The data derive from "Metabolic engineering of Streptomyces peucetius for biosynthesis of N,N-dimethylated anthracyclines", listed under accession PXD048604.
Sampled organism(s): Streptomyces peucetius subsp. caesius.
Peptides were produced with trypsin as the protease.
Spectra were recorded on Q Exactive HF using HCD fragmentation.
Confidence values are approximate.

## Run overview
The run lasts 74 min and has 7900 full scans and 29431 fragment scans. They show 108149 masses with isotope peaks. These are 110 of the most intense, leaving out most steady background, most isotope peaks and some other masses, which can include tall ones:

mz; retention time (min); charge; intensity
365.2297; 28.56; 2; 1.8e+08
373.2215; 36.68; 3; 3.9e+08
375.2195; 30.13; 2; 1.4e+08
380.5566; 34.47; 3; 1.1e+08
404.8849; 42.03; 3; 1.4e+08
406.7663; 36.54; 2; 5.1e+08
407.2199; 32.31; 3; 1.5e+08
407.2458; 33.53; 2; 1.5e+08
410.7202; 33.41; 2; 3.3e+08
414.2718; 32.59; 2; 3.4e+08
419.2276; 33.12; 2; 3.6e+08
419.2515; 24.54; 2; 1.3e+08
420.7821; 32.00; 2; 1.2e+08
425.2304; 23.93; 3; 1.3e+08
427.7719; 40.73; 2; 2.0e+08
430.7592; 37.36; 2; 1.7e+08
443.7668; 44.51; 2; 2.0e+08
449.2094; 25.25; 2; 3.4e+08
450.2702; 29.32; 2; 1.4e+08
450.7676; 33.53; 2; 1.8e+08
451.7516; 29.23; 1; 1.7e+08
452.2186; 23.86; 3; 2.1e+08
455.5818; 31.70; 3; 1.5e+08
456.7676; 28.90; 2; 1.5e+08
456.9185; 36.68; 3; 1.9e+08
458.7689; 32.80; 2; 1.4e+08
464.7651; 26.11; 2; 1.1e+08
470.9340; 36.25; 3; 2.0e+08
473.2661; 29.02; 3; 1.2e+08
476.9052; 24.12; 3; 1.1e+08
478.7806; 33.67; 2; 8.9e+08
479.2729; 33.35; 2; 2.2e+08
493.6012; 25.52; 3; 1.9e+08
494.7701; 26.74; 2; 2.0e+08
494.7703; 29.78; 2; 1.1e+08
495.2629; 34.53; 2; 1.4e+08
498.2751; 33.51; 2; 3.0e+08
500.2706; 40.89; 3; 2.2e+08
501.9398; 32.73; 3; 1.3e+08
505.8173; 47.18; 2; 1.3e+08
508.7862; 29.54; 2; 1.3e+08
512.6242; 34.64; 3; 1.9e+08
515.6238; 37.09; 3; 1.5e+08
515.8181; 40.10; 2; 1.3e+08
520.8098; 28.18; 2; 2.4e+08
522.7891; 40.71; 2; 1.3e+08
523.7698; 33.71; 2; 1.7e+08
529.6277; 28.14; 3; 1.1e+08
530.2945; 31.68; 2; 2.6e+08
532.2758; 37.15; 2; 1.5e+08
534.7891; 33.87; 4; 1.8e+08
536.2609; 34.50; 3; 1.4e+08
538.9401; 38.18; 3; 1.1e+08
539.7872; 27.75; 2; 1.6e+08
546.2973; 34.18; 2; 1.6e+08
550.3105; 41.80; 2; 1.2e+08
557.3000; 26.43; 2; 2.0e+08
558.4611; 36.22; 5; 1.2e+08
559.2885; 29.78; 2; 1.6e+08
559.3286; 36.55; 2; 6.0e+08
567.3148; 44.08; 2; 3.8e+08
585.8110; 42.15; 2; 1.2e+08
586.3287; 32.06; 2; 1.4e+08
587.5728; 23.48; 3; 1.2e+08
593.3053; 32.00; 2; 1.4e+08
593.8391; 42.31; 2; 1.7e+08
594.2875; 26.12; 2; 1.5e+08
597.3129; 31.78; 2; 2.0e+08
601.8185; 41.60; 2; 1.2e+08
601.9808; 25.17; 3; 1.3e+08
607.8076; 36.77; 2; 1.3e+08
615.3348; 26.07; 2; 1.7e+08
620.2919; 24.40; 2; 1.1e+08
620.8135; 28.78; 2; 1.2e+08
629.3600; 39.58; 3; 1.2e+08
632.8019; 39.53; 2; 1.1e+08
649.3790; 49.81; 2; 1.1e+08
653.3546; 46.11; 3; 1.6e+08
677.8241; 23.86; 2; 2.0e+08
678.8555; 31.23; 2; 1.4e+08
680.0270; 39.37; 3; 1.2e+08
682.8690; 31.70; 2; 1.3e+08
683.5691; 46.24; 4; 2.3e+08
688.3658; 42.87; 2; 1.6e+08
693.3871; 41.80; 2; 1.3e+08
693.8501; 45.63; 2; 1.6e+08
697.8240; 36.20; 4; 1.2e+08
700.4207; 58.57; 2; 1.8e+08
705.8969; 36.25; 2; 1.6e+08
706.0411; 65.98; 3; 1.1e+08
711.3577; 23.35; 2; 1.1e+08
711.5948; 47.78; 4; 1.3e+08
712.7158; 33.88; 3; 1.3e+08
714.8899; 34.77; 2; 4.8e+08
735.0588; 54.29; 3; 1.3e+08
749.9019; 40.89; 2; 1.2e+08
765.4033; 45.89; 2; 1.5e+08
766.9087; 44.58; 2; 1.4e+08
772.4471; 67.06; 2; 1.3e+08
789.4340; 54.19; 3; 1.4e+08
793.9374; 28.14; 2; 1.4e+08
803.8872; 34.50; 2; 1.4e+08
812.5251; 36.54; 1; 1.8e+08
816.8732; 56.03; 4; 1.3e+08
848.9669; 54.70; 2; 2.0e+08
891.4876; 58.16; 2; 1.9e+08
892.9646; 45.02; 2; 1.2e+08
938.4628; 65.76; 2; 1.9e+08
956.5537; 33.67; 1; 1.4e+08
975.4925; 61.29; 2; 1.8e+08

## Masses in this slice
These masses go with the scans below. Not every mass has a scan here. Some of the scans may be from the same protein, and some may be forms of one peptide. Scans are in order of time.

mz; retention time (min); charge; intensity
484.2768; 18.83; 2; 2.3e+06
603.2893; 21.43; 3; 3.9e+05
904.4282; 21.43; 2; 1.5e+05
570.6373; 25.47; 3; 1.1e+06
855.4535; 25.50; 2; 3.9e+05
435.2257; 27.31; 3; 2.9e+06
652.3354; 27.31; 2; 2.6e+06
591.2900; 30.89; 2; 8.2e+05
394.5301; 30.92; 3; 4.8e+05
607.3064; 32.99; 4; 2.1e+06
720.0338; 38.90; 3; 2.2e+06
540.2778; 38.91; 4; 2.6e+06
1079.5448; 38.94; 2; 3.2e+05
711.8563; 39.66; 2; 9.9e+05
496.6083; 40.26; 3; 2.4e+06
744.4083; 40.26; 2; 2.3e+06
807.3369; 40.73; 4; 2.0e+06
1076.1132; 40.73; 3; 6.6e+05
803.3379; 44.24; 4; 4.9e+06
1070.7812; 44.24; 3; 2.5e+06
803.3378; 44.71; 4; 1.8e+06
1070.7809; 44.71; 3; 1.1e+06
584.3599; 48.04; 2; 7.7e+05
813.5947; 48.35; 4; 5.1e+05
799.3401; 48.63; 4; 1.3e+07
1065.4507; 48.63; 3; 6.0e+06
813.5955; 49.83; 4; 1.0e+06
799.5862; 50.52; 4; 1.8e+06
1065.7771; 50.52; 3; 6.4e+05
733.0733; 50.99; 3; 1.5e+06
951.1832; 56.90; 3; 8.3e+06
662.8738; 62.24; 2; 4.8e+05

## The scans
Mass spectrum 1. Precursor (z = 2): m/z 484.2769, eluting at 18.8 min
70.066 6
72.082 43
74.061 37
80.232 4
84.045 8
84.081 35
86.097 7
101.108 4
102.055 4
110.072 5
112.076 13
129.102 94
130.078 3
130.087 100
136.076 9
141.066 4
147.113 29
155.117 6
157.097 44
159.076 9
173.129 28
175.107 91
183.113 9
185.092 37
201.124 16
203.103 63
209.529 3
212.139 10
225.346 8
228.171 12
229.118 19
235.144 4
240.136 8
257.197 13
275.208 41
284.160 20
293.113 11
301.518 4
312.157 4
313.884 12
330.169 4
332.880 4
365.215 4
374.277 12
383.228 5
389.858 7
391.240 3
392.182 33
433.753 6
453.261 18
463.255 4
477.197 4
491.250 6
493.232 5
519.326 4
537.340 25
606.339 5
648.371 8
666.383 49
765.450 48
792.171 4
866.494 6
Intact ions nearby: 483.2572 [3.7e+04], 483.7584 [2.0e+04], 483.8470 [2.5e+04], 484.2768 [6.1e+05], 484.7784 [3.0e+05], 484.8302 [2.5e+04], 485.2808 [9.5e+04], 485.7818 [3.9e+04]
Ranked matches: {"TTVEYVKK": "99%"}
Ions assigned: 147.113 -> y1 | 275.208 -> y2 | 374.277 -> y3 | 537.340 -> y4 | 666.383 -> y5 | 765.450 -> y6 | 383.228 -> y6(2+) | 866.494 -> y7 | 433.753 -> y7(2+) | 203.103 -> b2 | 129.102 -> y1-18 | 130.087 -> y1-17 | 257.197 -> y2-18 | 519.326 -> y4-18 | 648.371 -> y5-18 | 185.092 -> b2-18 | 284.160 -> b3-18 | 74.061 -> a1 | 175.107 -> a2 | 173.129 -> int TV-28 | 183.113 -> int TV-18 | 201.124 -> int TV | 228.171 -> int VK | 229.118 -> int VE | 293.113 -> int EY | 312.157 -> int TVE-18 | 330.169 -> int TVE | 392.182 -> int VEY | 491.250 -> int VEYV | 493.232 -> int TVEY | 72.082 -> imm(V) | 84.045 -> imm(E-18) | 84.081 -> imm(K-17) | 101.108 -> imm(K) | 102.055 -> imm(E) | 136.076 -> imm(Y)

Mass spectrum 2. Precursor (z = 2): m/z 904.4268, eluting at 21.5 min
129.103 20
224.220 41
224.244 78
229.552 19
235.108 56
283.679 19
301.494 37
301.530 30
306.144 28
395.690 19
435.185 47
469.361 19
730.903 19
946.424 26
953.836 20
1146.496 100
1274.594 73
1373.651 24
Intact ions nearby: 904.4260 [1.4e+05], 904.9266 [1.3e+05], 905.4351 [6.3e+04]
Ranked matches: {"YAAEVKAEEQEQEQR": "90%"}
Ions assigned: 946.424 -> y7 | 1146.496 -> y9 | 1274.594 -> y10 | 1373.651 -> y11 | 235.108 -> b2 | 306.144 -> b3 | 435.185 -> b4

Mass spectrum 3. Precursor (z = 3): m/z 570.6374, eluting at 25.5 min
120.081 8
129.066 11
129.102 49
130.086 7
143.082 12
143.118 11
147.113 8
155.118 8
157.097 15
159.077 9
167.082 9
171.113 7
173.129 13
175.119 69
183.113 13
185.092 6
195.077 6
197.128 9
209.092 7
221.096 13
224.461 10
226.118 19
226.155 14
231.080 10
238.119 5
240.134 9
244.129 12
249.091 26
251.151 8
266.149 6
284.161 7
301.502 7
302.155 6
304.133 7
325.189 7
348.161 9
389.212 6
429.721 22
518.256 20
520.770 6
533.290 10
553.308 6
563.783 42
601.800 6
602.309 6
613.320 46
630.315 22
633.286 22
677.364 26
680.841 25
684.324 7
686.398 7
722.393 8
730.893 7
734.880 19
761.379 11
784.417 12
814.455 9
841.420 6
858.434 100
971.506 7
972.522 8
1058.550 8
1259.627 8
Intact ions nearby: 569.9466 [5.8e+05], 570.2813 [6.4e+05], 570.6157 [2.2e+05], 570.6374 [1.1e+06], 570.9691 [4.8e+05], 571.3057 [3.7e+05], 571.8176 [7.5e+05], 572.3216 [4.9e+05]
Ranked matches: {"AAVDKVSFTGSSATGRR": "90%"}
Ions assigned: 175.119 -> y1 | 563.783 -> y11(2+) | 613.320 -> y12(2+) | 677.364 -> y13(2+) | 734.880 -> y14(2+) | 784.417 -> y15(2+) | 143.082 -> b2 | 284.161 -> b6-17(2+) | 602.309 -> b13-18(2+) | 120.081 -> imm(F)
Apparently also in the isolation window: M(+15.99)TVTGGSSLPKDEVDR, 3+, precursor 569.95. Ions: 249.091 -> b2 | 348.161 -> b3 | 389.212 -> y3 | 518.256 -> y4 | 633.286 -> y5 | 761.379 -> y6 | 858.434 -> y7 | 1058.550 -> y9 | 1259.627 -> y12

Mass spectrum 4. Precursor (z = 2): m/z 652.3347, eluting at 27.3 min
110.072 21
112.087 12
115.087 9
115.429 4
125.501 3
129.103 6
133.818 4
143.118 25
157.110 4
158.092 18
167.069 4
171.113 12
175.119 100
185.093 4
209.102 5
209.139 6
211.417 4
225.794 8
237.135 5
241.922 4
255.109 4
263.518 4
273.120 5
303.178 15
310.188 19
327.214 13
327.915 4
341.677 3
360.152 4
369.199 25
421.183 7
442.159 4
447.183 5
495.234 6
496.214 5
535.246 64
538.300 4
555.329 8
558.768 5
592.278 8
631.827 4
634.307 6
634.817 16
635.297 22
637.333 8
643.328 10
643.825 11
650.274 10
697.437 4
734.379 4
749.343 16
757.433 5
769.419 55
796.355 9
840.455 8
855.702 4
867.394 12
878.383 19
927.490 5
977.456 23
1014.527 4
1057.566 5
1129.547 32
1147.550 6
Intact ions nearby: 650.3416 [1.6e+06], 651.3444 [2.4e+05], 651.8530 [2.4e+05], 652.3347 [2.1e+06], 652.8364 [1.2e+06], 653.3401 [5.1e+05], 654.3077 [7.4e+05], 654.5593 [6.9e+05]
Ranked matches: {"GLRVEVDASSDR": "99%"}
Ions assigned: 175.119 -> y1 | 535.246 -> y5 | 650.274 -> y6 | 749.343 -> y7 | 878.383 -> y8 | 977.456 -> y9 | 171.113 -> b2 | 327.214 -> b3 | 555.329 -> b5 | 769.419 -> b7 | 840.455 -> b8 | 927.490 -> b9 | 1014.527 -> b10 | 1129.547 -> b11 | 157.110 -> y1-18 | 158.092 -> y1-17 | 273.120 -> y2-17 | 360.152 -> y3-17 | 447.183 -> y4-17 | 558.768 -> y10-17(2+) | 310.188 -> b3-17 | 538.300 -> b5-17 | 143.118 -> a2 | 643.328 -> parent-18(2+) | 643.825 -> parent-17(2+) | 112.087 -> imm(R-17)

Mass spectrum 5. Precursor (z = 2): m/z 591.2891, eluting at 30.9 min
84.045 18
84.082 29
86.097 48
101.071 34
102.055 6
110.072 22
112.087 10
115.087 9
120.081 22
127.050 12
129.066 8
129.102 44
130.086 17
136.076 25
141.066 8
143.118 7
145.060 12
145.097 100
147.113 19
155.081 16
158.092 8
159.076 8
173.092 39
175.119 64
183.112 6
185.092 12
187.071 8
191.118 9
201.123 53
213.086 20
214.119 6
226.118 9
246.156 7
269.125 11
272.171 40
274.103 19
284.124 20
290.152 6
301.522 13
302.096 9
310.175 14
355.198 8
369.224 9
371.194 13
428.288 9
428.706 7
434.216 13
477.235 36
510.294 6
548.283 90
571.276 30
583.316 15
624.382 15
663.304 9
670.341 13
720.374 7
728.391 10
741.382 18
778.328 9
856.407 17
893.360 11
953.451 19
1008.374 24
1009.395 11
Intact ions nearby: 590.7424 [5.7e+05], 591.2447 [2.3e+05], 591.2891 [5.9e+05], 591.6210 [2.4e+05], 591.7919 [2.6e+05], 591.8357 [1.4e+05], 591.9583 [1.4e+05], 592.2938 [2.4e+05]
Ranked matches: {"DLPDAVHQMR": "99%"}
Ions assigned: 175.119 -> y1 | 434.216 -> y3 | 571.276 -> y4 | 670.341 -> y5 | 741.382 -> y6 | 371.194 -> y6(2+) | 856.407 -> y7 | 428.706 -> y7(2+) | 953.451 -> y8 | 477.235 -> y8(2+) | 158.092 -> y1-17 | 201.123 -> a2 | 284.124 -> int PDA | 84.045 -> imm(Q-17) | 86.097 -> imm(L/I) | 101.071 -> imm(Q) | 110.072 -> imm(H) | 112.087 -> imm(R-17)

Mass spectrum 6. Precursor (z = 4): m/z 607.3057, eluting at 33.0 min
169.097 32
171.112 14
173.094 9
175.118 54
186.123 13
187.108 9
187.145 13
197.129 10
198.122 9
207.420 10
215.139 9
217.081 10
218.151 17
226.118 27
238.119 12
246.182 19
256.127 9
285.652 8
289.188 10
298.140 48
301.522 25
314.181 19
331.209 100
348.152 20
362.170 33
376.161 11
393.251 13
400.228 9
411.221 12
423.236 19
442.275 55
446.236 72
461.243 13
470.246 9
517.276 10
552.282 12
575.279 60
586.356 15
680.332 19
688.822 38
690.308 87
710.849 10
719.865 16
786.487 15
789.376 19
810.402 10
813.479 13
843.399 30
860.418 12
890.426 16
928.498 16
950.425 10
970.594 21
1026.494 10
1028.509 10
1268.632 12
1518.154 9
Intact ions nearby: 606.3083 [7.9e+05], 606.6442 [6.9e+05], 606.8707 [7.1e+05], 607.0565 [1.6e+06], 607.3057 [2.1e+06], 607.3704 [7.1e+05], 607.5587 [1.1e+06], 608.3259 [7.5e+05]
Ranked matches: {"LTAHEQYKPAEIGPTVDEN(+0.98)GVR as its M+1 isotope": "90%"}
Ions assigned: 175.118 -> y1 | 331.209 -> y3 | 446.236 -> y4 | 575.279 -> y5 | 690.308 -> y6 | 789.376 -> y7 | 890.426 -> y8 | 215.139 -> b2 | 423.236 -> b4 | 552.282 -> b5 | 680.332 -> b6 | 843.399 -> b7 | 1268.632 -> b11 | 461.243 -> b12(3+) | 719.865 -> b13(2+) | 314.181 -> y3-17 | 1026.494 -> y10-18 | 197.129 -> b2-18 | 810.402 -> b15-17(2+) | 187.145 -> a2 | 169.097 -> int PA | 171.112 -> int IG | 238.119 -> int GPT-18 | 256.127 -> int GPT | 298.140 -> int PAE | 517.276 -> int QYKP

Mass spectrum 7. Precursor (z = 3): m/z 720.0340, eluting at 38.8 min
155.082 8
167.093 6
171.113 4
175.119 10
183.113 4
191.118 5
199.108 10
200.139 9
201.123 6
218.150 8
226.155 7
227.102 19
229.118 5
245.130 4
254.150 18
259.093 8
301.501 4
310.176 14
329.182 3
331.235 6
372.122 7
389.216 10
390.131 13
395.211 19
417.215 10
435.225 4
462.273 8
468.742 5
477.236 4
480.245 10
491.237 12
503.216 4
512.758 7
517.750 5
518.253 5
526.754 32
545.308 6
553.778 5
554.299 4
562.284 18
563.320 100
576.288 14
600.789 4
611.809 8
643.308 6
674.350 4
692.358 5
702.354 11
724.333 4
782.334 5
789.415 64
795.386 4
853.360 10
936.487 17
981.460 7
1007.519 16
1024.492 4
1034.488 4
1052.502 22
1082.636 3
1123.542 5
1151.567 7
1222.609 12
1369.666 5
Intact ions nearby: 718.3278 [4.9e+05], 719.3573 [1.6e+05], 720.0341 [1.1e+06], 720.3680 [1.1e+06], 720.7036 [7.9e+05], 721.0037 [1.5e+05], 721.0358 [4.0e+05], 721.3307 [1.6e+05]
Ranked matches: {"AKELTHDGEAVAFPEPGVYK": "99%"}
Ions assigned: 310.176 -> y2 | 563.320 -> y5 | 692.358 -> y6 | 789.415 -> y7 | 395.211 -> y7(2+) | 936.487 -> y8 | 468.742 -> y8(2+) | 1007.519 -> y9 | 200.139 -> b2 | 329.182 -> b3 | 981.460 -> b9 | 491.237 -> b9(2+) | 1052.502 -> b10 | 526.754 -> b10(2+) | 1151.567 -> b11 | 576.288 -> b11(2+) | 1222.609 -> b12 | 611.809 -> b12(2+) | 1369.666 -> b13 | 674.350 -> y6-18 | 183.113 -> b2-17 | 1034.488 -> b10-18 | 517.750 -> b10-18(2+) | 155.082 -> int PG | 171.113 -> int AV | 199.108 -> int PE-28 | 227.102 -> int PE | 245.130 -> int FP | 254.150 -> int PGV | 389.216 -> int AVAF | 417.215 -> int PGVY | 480.245 -> int PEPGV | 643.308 -> int PEPGVY | 518.253 -> b10-18(2+)+i

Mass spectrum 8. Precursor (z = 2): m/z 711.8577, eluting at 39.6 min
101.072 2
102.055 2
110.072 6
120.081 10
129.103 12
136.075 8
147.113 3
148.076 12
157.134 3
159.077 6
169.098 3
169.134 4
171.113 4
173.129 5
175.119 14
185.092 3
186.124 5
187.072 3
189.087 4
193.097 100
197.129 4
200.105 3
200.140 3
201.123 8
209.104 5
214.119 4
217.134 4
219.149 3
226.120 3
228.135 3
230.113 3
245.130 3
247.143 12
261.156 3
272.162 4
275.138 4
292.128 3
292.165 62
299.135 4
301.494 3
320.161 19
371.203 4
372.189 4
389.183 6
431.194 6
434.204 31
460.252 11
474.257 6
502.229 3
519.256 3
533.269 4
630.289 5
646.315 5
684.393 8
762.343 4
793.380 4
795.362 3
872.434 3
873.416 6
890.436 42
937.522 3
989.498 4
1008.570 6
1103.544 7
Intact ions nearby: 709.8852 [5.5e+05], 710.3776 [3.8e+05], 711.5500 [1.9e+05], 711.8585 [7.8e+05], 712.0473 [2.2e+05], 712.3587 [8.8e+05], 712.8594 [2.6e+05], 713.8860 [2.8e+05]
Ranked matches: unidentified

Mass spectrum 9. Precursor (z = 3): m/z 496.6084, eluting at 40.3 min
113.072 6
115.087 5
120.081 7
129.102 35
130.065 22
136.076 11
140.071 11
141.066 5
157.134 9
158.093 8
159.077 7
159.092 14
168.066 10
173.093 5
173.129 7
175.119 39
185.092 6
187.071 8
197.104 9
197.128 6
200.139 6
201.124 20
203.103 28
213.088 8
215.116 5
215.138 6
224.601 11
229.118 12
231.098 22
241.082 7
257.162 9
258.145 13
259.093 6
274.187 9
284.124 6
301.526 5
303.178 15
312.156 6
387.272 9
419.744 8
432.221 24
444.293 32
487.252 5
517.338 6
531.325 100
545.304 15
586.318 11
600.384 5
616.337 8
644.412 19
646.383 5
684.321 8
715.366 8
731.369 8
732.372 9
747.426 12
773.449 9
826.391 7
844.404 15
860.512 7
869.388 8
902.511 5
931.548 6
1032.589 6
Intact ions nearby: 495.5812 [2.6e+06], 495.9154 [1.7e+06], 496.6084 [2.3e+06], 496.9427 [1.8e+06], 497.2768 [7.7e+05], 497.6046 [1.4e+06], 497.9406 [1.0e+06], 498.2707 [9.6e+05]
Ranked matches: {"AKGETVEEISGLVR": "99%"}
Ions assigned: 175.119 -> y1 | 274.187 -> y2 | 387.272 -> y3 | 444.293 -> y4 | 531.325 -> y5 | 644.412 -> y6 | 773.449 -> y7 | 902.511 -> y8 | 616.337 -> y11(2+) | 200.139 -> b2 | 257.162 -> b3 | 487.252 -> b5 | 586.318 -> b6 | 715.366 -> b7 | 844.404 -> b8 | 158.093 -> y1-17 | 185.092 -> b4-17(2+) | 826.391 -> b8-18 | 258.145 -> int ISG
Apparently also in the isolation window: GRPADWADAIEAGR, 3+, precursor 495.58. Ions: 303.178 -> y3 | 432.221 -> y4 | 545.304 -> y5 | 731.369 -> y7 | 869.388 -> b8

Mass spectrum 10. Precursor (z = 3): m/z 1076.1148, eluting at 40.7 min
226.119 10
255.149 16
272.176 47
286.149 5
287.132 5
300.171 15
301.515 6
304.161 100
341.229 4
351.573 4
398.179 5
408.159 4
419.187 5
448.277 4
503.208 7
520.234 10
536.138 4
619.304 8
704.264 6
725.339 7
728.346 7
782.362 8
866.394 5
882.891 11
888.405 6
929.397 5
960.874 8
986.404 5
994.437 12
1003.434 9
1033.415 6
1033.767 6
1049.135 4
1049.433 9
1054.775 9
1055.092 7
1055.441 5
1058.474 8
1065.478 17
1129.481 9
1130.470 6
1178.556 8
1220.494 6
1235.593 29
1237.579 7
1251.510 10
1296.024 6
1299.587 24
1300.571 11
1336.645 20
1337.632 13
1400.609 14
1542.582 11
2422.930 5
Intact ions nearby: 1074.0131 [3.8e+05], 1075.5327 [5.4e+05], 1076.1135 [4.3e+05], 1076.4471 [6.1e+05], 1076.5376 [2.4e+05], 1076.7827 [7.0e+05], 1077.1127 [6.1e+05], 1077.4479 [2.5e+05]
Ranked matches: {"WISSNHYDC(+57.02)SYEM(+15.99)HTGLAEM(+15.99)YVTDER": "99%"}
Ions assigned: 304.161 -> y2 | 419.187 -> y3 | 520.234 -> y4 | 619.304 -> y5 | 782.362 -> y6 | 929.397 -> y7 | 1129.481 -> y9 | 1299.587 -> y11 | 1400.609 -> y12 | 1251.510 -> y20(2+) | 300.171 -> b2 | 725.339 -> b6 | 888.405 -> b7 | 1003.434 -> b8 | 1542.582 -> b12 | 1049.433 -> b17(2+) | 286.149 -> y2-18 | 287.132 -> y2-17 | 503.208 -> y4-17 | 1065.478 -> y9-64 | 1235.593 -> y11-64 | 1336.645 -> y12-64 | 986.404 -> b8-17 | 1296.024 -> b21-17(2+) | 272.176 -> a2 | 1054.775 -> parent-64(3+)

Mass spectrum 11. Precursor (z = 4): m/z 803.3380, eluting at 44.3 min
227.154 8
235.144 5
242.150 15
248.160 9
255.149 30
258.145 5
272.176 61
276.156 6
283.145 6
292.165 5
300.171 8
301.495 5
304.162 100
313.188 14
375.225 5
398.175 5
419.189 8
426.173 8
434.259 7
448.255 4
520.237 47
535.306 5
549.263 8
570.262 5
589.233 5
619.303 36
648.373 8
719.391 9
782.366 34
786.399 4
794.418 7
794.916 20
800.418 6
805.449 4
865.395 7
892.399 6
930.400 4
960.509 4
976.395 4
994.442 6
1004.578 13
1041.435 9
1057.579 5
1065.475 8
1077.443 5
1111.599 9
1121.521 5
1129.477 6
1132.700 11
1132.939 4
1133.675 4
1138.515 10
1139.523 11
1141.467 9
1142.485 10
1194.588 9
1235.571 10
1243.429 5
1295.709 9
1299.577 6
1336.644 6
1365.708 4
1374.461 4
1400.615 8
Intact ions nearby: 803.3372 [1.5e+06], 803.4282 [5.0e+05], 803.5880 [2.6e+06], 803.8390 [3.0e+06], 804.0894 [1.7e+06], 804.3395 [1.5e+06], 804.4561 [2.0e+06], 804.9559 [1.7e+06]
Relative to scan 10, this peptide measures about 16.00 Da lighter. The peaks in common include that scan's b2, y2, y3, y4, y5, y6, y9 and y11. Moved by the same mass, divided by the ion's charge: scan 10's b17(2+) to 1041.435.
Ranked matches: {"WISSNHYDC(+57.02)SYEMHTGLAEM(+15.99)YVTDER": "90%"}
Ions assigned: 304.162 -> y2 | 419.189 -> y3 | 520.237 -> y4 | 619.303 -> y5 | 782.366 -> y6 | 1129.477 -> y9 | 1299.577 -> y11 | 300.171 -> b2 | 1041.435 -> b17(2+) | 1141.467 -> b19(2+) | 994.442 -> y8-64 | 1336.644 -> y12-64 | 570.262 -> b5-18 | 272.176 -> a2 | 242.150 -> int GLA | 426.173 -> int SSNH

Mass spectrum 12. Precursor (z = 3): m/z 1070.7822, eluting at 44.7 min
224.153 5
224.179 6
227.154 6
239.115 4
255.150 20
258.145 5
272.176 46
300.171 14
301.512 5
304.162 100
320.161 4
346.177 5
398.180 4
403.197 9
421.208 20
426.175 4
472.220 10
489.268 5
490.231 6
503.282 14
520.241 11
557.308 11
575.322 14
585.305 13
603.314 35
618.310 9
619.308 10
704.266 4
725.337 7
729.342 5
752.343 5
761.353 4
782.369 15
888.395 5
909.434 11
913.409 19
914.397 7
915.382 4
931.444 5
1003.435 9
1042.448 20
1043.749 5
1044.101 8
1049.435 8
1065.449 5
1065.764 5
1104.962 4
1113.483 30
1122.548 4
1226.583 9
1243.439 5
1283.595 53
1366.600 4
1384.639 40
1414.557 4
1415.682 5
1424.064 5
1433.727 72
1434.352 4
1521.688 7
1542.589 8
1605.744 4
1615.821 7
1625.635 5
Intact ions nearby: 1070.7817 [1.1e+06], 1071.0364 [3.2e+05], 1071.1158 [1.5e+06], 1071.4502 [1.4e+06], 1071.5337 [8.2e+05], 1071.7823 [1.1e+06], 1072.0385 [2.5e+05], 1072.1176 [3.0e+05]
Same neutral mass as scan 11, at another charge and at about the same time. A modification may sit on another residue here, which would move the fragments between the two sites. Shared peaks include that scan's b2, y2, y4, y5 and y6.
Ranked matches: {"WISSNHYDC(+57.02)SYEM(+15.99)HTGLAEMYVTDER": "99%"}
Ions assigned: 304.162 -> y2 | 520.241 -> y4 | 619.308 -> y5 | 782.369 -> y6 | 913.409 -> y7 | 1042.448 -> y8 | 1113.483 -> y9 | 1226.583 -> y10 | 1283.595 -> y11 | 1384.639 -> y12 | 1521.688 -> y13 | 761.353 -> y13(2+) | 300.171 -> b2 | 725.337 -> b6 | 888.395 -> b7 | 1003.435 -> b8 | 1542.589 -> b12 | 1049.435 -> b17(2+) | 752.343 -> y13-18(2+) | 1625.635 -> b13-64 | 272.176 -> a2 | 239.115 -> int HT | 426.175 -> int SSNH

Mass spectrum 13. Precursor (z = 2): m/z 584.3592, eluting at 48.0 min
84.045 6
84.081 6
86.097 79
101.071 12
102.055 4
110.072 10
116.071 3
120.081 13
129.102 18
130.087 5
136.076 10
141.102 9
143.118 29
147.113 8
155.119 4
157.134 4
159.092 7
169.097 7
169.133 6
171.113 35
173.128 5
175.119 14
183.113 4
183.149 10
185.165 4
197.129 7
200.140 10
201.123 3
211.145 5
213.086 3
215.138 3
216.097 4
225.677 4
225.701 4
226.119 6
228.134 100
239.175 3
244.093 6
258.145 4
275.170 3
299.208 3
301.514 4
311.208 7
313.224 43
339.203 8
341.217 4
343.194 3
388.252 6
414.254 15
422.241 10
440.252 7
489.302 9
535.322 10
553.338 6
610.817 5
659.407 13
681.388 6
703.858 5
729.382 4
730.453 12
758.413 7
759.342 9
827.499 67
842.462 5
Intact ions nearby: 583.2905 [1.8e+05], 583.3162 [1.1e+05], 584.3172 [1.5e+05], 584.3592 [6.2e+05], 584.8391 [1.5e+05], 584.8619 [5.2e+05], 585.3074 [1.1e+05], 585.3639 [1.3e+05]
Ranked matches: {"LGGLPAGLTLQK": "99%"}
Ions assigned: 147.113 -> y1 | 275.170 -> y2 | 388.252 -> y3 | 489.302 -> y4 | 659.407 -> y6 | 730.453 -> y7 | 827.499 -> y8 | 414.254 -> y8(2+) | 171.113 -> b2 | 228.134 -> b3 | 341.217 -> b4 | 129.102 -> y1-18 | 130.087 -> y1-17 | 258.145 -> y2-17 | 143.118 -> a2 | 200.140 -> a3 | 313.224 -> a4 | 141.102 -> int PA-28 | 169.097 -> int PA | 183.149 -> int LP-28 | 197.129 -> int LT-18 | 211.145 -> int LP | 215.138 -> int LT | 226.119 -> int PAG | 339.203 -> int GLPA | 440.252 -> int PAGLT | 84.045 -> imm(Q-17) | 84.081 -> imm(K-17) | 86.097 -> imm(L/I) | 101.071 -> imm(Q)

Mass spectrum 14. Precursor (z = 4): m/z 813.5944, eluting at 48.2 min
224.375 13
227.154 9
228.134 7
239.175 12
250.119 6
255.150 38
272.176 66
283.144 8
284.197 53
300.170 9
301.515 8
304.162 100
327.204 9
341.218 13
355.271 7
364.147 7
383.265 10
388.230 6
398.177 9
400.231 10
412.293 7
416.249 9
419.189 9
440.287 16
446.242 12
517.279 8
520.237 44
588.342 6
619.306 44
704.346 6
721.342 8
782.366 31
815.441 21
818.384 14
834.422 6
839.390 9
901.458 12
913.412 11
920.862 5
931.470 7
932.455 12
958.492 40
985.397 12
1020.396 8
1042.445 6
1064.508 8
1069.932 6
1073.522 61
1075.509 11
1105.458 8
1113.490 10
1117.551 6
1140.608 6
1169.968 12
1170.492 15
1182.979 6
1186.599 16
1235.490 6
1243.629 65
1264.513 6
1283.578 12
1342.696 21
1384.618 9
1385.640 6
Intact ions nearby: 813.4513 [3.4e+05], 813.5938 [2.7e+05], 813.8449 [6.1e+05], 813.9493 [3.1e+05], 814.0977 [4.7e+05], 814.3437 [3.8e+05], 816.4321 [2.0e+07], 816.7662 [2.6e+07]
Ranked matches: no peptide assigned

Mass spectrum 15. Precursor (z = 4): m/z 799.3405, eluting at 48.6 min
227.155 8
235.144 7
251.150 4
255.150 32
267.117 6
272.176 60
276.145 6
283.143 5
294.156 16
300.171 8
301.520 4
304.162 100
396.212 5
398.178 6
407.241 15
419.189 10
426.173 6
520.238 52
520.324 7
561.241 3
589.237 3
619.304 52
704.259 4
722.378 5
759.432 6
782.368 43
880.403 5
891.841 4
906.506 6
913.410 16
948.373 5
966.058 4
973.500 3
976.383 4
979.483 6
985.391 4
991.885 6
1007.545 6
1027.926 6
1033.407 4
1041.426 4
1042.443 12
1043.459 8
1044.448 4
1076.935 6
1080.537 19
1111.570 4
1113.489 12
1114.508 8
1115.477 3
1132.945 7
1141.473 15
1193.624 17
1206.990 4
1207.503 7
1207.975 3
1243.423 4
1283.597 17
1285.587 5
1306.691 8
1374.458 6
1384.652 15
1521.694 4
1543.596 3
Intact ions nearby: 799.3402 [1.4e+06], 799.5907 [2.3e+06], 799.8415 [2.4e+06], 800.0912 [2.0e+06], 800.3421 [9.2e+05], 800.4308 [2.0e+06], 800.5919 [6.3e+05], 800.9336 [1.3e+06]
Relative to scan 11, this peptide measures about 15.99 Da lighter. Shared peaks include scan 11's b2, b17(2+), b19(2+), y2, y3, y4, y5 and y6. Moved by the same mass: scan 11's y9 to 1113.489, y11 to 1283.597.
Ranked matches: {"WISSNHYDC(+57.02)SYEMHTGLAEMYVTDER": "90%"}
Ions assigned: 304.162 -> y2 | 419.189 -> y3 | 520.238 -> y4 | 619.304 -> y5 | 782.368 -> y6 | 913.410 -> y7 | 1042.443 -> y8 | 1113.489 -> y9 | 1283.597 -> y11 | 1384.652 -> y12 | 1521.694 -> y13 | 300.171 -> b2 | 1041.426 -> b17(2+) | 1141.473 -> b19(2+) | 1206.990 -> b20(2+) | 976.383 -> b16-17(2+) | 1132.945 -> b19-17(2+) | 272.176 -> a2 | 426.173 -> int SSNH

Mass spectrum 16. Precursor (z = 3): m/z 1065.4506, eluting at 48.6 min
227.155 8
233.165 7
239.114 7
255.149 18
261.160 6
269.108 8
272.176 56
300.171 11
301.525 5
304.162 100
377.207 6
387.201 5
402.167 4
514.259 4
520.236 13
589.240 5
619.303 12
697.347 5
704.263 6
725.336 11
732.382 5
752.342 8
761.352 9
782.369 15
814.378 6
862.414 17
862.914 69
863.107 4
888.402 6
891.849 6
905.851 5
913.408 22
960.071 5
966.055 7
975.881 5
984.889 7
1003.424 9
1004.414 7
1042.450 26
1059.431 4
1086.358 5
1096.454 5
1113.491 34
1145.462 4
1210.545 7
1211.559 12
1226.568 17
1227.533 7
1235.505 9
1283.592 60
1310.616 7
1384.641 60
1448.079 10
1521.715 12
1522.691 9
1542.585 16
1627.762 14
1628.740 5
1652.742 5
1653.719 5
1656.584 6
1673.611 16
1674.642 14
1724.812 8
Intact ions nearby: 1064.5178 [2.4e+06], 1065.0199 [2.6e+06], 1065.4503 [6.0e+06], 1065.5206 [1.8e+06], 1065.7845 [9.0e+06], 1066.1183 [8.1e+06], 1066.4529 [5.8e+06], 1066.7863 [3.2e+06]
The same neutral mass as scan 15, in a different charge state and at about the same time. Recurring here: scan 15's y5, y6, y7, y8, y9, y11, y12 and y13.
Ranked matches: {"WISSNHYDC(+57.02)SYEMHTGLAEMYVTDER": "99%"}
Ions assigned: 304.162 -> y2 | 520.236 -> y4 | 619.303 -> y5 | 782.369 -> y6 | 913.408 -> y7 | 1042.450 -> y8 | 1113.491 -> y9 | 1226.568 -> y10 | 1283.592 -> y11 | 1384.641 -> y12 | 1521.715 -> y13 | 761.352 -> y13(2+) | 1652.742 -> y14 | 1096.454 -> y18(2+) | 1235.505 -> y20(2+) | 1448.079 -> y24(2+) | 300.171 -> b2 | 387.201 -> b3 | 725.336 -> b6 | 888.402 -> b7 | 1003.424 -> b8 | 1542.585 -> b12 | 905.851 -> b14(2+) | 984.889 -> b16(2+) | 402.167 -> y3-17 | 752.342 -> y13-18(2+) | 1145.462 -> b9-18 | 975.881 -> b16-18(2+) | 272.176 -> a2 | 1059.431 -> parent-18(3+) | 239.114 -> int HT | 269.108 -> int MH

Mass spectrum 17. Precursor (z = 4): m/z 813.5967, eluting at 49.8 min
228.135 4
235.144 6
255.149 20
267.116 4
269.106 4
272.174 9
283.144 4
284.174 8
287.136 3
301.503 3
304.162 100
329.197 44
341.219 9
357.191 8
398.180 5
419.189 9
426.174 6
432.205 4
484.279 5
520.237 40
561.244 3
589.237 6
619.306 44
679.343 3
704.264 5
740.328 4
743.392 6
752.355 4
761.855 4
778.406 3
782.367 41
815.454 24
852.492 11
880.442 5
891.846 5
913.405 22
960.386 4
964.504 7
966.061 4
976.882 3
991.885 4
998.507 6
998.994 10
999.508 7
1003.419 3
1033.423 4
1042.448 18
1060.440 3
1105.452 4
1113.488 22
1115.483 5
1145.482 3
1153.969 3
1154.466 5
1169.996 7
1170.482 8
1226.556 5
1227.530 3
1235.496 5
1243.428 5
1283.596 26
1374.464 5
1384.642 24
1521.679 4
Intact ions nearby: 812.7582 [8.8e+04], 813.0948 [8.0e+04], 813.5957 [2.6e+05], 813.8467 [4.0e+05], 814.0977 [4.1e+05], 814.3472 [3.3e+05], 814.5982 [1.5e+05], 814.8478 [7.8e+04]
Relative to scan 15, the neutral mass is about 57.02 Da heavier. Recurring here: that scan's y4, y5, y7, y8, y9, y11, y12 and y13. Shifted by that mass, divided by the ion's charge: scan 15's b2 to 357.191, b19(2+) to 1169.996, b20(2+) to 1235.496.
Ranked matches: {"(+57.02)-WISSNHYDC(+57.02)SYEMHTGLAEMYVTDER": "80%", "WISSNH(+57.02)YDC(+57.02)SYEMHTGLAEMYVTDER": "5%", "another sequence or form": "15%"}
The peaks do not settle the modification site.
Ions assigned (first sequence): 304.162 -> y2 | 419.189 -> y3 | 520.237 -> y4 | 619.306 -> y5 | 913.405 -> y7 | 1042.448 -> y8 | 1113.488 -> y9 | 1226.556 -> y10 | 1283.596 -> y11 | 1384.642 -> y12 | 1521.679 -> y13 | 1153.969 -> y19(2+) | 1003.419 -> y25(3+) | 357.191 -> b2 | 782.367 -> b6 | 1060.440 -> b8 | 1105.452 -> b18(2+) | 1169.996 -> b19(2+) | 1235.496 -> b20(2+) | 287.136 -> y2-17 | 752.355 -> y13-18(2+) | 329.197 -> a2 | 269.106 -> int MH | 426.174 -> int SSNH | 1154.466 -> y19(2+)+i

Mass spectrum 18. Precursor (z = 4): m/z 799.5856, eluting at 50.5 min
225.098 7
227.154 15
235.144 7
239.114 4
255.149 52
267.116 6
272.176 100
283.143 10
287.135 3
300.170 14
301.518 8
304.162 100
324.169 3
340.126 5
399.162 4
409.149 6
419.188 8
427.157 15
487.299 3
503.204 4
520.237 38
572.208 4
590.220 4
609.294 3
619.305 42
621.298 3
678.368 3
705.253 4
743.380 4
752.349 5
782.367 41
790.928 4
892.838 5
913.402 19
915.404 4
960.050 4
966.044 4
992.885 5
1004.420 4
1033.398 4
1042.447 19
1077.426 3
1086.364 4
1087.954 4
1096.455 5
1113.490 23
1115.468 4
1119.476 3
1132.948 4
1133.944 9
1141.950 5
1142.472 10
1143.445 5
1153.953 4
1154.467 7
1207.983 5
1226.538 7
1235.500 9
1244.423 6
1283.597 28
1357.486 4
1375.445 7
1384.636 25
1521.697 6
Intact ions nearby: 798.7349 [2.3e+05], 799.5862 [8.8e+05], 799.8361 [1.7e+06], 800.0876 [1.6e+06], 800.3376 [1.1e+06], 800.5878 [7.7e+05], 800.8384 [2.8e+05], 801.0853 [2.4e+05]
Compared with scan 15, this peptide measures about 0.98 Da heavier. Shared peaks include that scan's y5, y6, y7, y8, y9, y11, y12 and y13. Moved by the same mass, divided by the ion's charge: that scan's b19(2+) to 1141.950.
Ranked matches: {"WISSN(+0.98)HYDC(+57.02)SYEMHTGLAEMYVTDER": "90%"}
Ions assigned: 304.162 -> y2 | 419.188 -> y3 | 520.237 -> y4 | 619.305 -> y5 | 782.367 -> y6 | 913.402 -> y7 | 1042.447 -> y8 | 1113.490 -> y9 | 1283.597 -> y11 | 1384.636 -> y12 | 1521.697 -> y13 | 1096.455 -> y18(2+) | 1153.953 -> y19(2+) | 1235.500 -> y20(2+) | 966.044 -> y24(3+) | 300.170 -> b2 | 1004.420 -> b8 | 1077.426 -> b18(2+) | 1141.950 -> b19(2+) | 287.135 -> y2-17 | 503.204 -> y4-17 | 752.349 -> y13-18(2+) | 1087.954 -> y18-17(2+) | 1033.398 -> b17-17(2+) | 1132.948 -> b19-18(2+) | 272.176 -> a2 | 239.114 -> int HT | 340.126 -> int SN(+0.98)H | 427.157 -> int SSN(+0.98)H

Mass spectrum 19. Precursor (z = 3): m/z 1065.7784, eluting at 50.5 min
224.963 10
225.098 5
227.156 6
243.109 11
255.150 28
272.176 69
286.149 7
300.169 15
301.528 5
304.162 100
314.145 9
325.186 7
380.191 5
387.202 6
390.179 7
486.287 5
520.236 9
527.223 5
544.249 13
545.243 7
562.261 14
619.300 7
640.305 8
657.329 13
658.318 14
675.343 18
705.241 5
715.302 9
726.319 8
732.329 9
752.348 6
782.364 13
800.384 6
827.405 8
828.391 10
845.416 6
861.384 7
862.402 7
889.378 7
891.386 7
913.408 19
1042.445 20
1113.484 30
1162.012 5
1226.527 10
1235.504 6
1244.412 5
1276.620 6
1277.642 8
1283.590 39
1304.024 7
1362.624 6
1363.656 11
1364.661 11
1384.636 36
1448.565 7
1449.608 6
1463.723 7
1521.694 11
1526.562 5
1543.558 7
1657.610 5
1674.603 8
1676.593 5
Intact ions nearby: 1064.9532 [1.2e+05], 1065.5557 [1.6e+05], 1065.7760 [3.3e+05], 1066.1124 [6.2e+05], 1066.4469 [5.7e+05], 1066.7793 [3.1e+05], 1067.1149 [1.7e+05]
The same neutral mass as scan 18, at another charge and at about the same time. Recurring here: scan 18's y6, y7, y8, y9, y11, y12, y13 and y20(2+).
Ranked matches: {"WISSN(+0.98)HYDC(+57.02)SYEMHTGLAEMYVTDER": "95%"}
Ions assigned: 304.162 -> y2 | 520.236 -> y4 | 619.300 -> y5 | 782.364 -> y6 | 913.408 -> y7 | 1042.445 -> y8 | 1113.484 -> y9 | 1283.590 -> y11 | 1384.636 -> y12 | 1521.694 -> y13 | 891.386 -> y15(2+) | 1235.504 -> y20(2+) | 1304.024 -> y21(2+) | 1448.565 -> y24(2+) | 300.169 -> b2 | 387.202 -> b3 | 726.319 -> b6 | 889.378 -> b7 | 1543.558 -> b12 | 1674.603 -> b13 | 286.149 -> y2-18 | 752.348 -> y13-18(2+) | 1526.562 -> b12-17 | 1657.610 -> b13-17 | 272.176 -> a2 | 861.384 -> a7

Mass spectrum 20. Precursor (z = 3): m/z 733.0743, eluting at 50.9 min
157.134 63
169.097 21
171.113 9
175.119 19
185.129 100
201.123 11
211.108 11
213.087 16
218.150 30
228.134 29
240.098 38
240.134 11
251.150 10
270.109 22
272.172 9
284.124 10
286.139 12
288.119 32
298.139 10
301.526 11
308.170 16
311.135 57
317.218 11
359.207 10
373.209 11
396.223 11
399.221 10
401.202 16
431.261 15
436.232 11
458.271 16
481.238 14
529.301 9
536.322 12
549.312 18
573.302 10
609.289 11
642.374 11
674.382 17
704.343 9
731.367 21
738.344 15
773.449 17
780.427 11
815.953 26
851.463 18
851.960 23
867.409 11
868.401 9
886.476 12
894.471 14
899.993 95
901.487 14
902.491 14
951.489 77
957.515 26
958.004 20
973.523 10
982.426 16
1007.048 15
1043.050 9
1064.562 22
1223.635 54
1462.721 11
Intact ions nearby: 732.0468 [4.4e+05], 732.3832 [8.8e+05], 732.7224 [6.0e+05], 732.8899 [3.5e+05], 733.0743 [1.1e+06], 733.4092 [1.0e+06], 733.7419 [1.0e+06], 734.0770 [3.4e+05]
Ranked matches: {"LAVDPAAFVRPSPSSGTLGGVAK": "90%"}
Ions assigned: 218.150 -> y2 | 317.218 -> y3 | 431.261 -> y5 | 973.523 -> y11 | 780.427 -> y16(2+) | 815.953 -> y17(2+) | 851.463 -> y18(2+) | 899.993 -> y19(2+) | 957.515 -> y20(2+) | 1007.048 -> y21(2+) | 185.129 -> b2 | 399.221 -> b4 | 201.123 -> y2-17 | 549.312 -> b6-18 | 157.134 -> a2 | 228.134 -> int LGG | 240.134 -> int PAA | 284.124 -> int DPA | 286.139 -> int AVD | 642.374 -> int PAAFVR | 851.960 -> y18(2+)+i
Apparently also in the isolation window: ATDLLGGSVDYVVR, 2+, precursor 732.89. Ions: 175.119 -> y1 | 288.119 -> b3 | 401.202 -> b4 | 536.322 -> y4 | 894.471 -> y8 | 951.489 -> y9

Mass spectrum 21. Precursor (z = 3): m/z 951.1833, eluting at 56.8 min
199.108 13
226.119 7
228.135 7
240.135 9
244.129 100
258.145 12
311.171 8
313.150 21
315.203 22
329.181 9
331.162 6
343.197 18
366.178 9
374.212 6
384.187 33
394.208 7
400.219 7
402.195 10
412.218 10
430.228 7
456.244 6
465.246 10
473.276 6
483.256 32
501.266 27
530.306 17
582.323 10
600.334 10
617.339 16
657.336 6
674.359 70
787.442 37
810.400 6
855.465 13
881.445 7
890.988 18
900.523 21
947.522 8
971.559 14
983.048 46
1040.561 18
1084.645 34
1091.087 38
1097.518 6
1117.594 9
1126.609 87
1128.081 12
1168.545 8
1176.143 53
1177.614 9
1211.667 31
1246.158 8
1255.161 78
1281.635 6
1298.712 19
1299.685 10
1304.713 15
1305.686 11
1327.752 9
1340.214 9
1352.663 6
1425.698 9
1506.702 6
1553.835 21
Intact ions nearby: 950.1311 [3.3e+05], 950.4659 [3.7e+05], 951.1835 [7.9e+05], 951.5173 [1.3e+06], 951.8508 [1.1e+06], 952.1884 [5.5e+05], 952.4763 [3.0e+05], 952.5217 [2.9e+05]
Ranked matches: no confident match

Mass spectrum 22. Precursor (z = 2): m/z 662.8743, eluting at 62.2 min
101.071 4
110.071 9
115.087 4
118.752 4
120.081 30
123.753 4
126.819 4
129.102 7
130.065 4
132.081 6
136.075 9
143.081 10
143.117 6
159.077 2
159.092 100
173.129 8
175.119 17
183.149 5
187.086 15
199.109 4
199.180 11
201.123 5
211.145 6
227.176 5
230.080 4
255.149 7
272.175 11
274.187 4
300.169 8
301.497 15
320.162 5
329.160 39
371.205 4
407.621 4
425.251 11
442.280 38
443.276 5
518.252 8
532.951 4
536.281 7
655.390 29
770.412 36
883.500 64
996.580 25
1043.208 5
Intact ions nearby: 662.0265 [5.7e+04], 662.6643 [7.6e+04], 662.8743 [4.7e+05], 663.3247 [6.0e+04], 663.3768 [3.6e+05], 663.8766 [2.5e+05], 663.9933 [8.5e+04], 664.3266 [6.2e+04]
Ranked matches: {"AAWLLDNVPGLR": "99%"}
Ions assigned: 175.119 -> y1 | 442.280 -> y4 | 655.390 -> y6 | 770.412 -> y7 | 883.500 -> y8 | 996.580 -> y9 | 143.081 -> b2 | 329.160 -> b3 | 425.251 -> y4-17 | 115.087 -> a2 | 199.180 -> int LL-28 | 227.176 -> int LL | 272.175 -> int WL-28 | 300.169 -> int WL | 371.205 -> int AWL | 159.092 -> imm(W)

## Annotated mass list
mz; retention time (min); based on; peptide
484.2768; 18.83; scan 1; TTVEYVKK
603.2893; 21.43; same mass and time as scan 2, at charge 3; YAAEVKAEEQEQEQR
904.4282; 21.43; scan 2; YAAEVKAEEQEQEQR
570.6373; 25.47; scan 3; AAVDKVSFTGSSATGRR
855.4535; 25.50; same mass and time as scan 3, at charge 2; AAVDKVSFTGSSATGRR
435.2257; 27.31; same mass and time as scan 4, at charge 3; GLRVEVDASSDR
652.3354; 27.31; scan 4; GLRVEVDASSDR
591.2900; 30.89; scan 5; DLPDAVHQMR
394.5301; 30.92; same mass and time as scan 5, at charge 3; DLPDAVHQMR
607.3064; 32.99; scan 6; LTAHEQYKPAEIGPTVDEN(+0.98)GVR as its M+1 isotope
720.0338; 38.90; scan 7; AKELTHDGEAVAFPEPGVYK
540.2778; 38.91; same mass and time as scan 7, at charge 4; AKELTHDGEAVAFPEPGVYK
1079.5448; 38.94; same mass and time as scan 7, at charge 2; AKELTHDGEAVAFPEPGVYK
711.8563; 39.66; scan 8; not assigned
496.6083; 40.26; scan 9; AKGETVEEISGLVR
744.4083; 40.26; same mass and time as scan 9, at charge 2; AKGETVEEISGLVR
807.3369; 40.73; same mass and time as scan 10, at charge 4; WISSNHYDC(+57.02)SYEM(+15.99)HTGLAEM(+15.99)YVTDER
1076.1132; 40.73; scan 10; WISSNHYDC(+57.02)SYEM(+15.99)HTGLAEM(+15.99)YVTDER
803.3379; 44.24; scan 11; WISSNHYDC(+57.02)SYEMHTGLAEM(+15.99)YVTDER
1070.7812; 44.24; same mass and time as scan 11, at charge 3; WISSNHYDC(+57.02)SYEMHTGLAEM(+15.99)YVTDER
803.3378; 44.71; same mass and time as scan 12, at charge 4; WISSNHYDC(+57.02)SYEM(+15.99)HTGLAEMYVTDER
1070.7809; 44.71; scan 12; WISSNHYDC(+57.02)SYEM(+15.99)HTGLAEMYVTDER
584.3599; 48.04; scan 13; LGGLPAGLTLQK
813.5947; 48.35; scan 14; not assigned
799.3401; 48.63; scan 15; WISSNHYDC(+57.02)SYEMHTGLAEMYVTDER
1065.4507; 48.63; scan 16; WISSNHYDC(+57.02)SYEMHTGLAEMYVTDER
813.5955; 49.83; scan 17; (+57.02)-WISSNHYDC(+57.02)SYEMHTGLAEMYVTDER (site uncertain)
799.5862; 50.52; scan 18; WISSN(+0.98)HYDC(+57.02)SYEMHTGLAEMYVTDER
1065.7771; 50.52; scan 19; WISSN(+0.98)HYDC(+57.02)SYEMHTGLAEMYVTDER
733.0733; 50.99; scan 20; LAVDPAAFVRPSPSSGTLGGVAK
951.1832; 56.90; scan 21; not assigned
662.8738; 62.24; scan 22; AAWLLDNVPGLR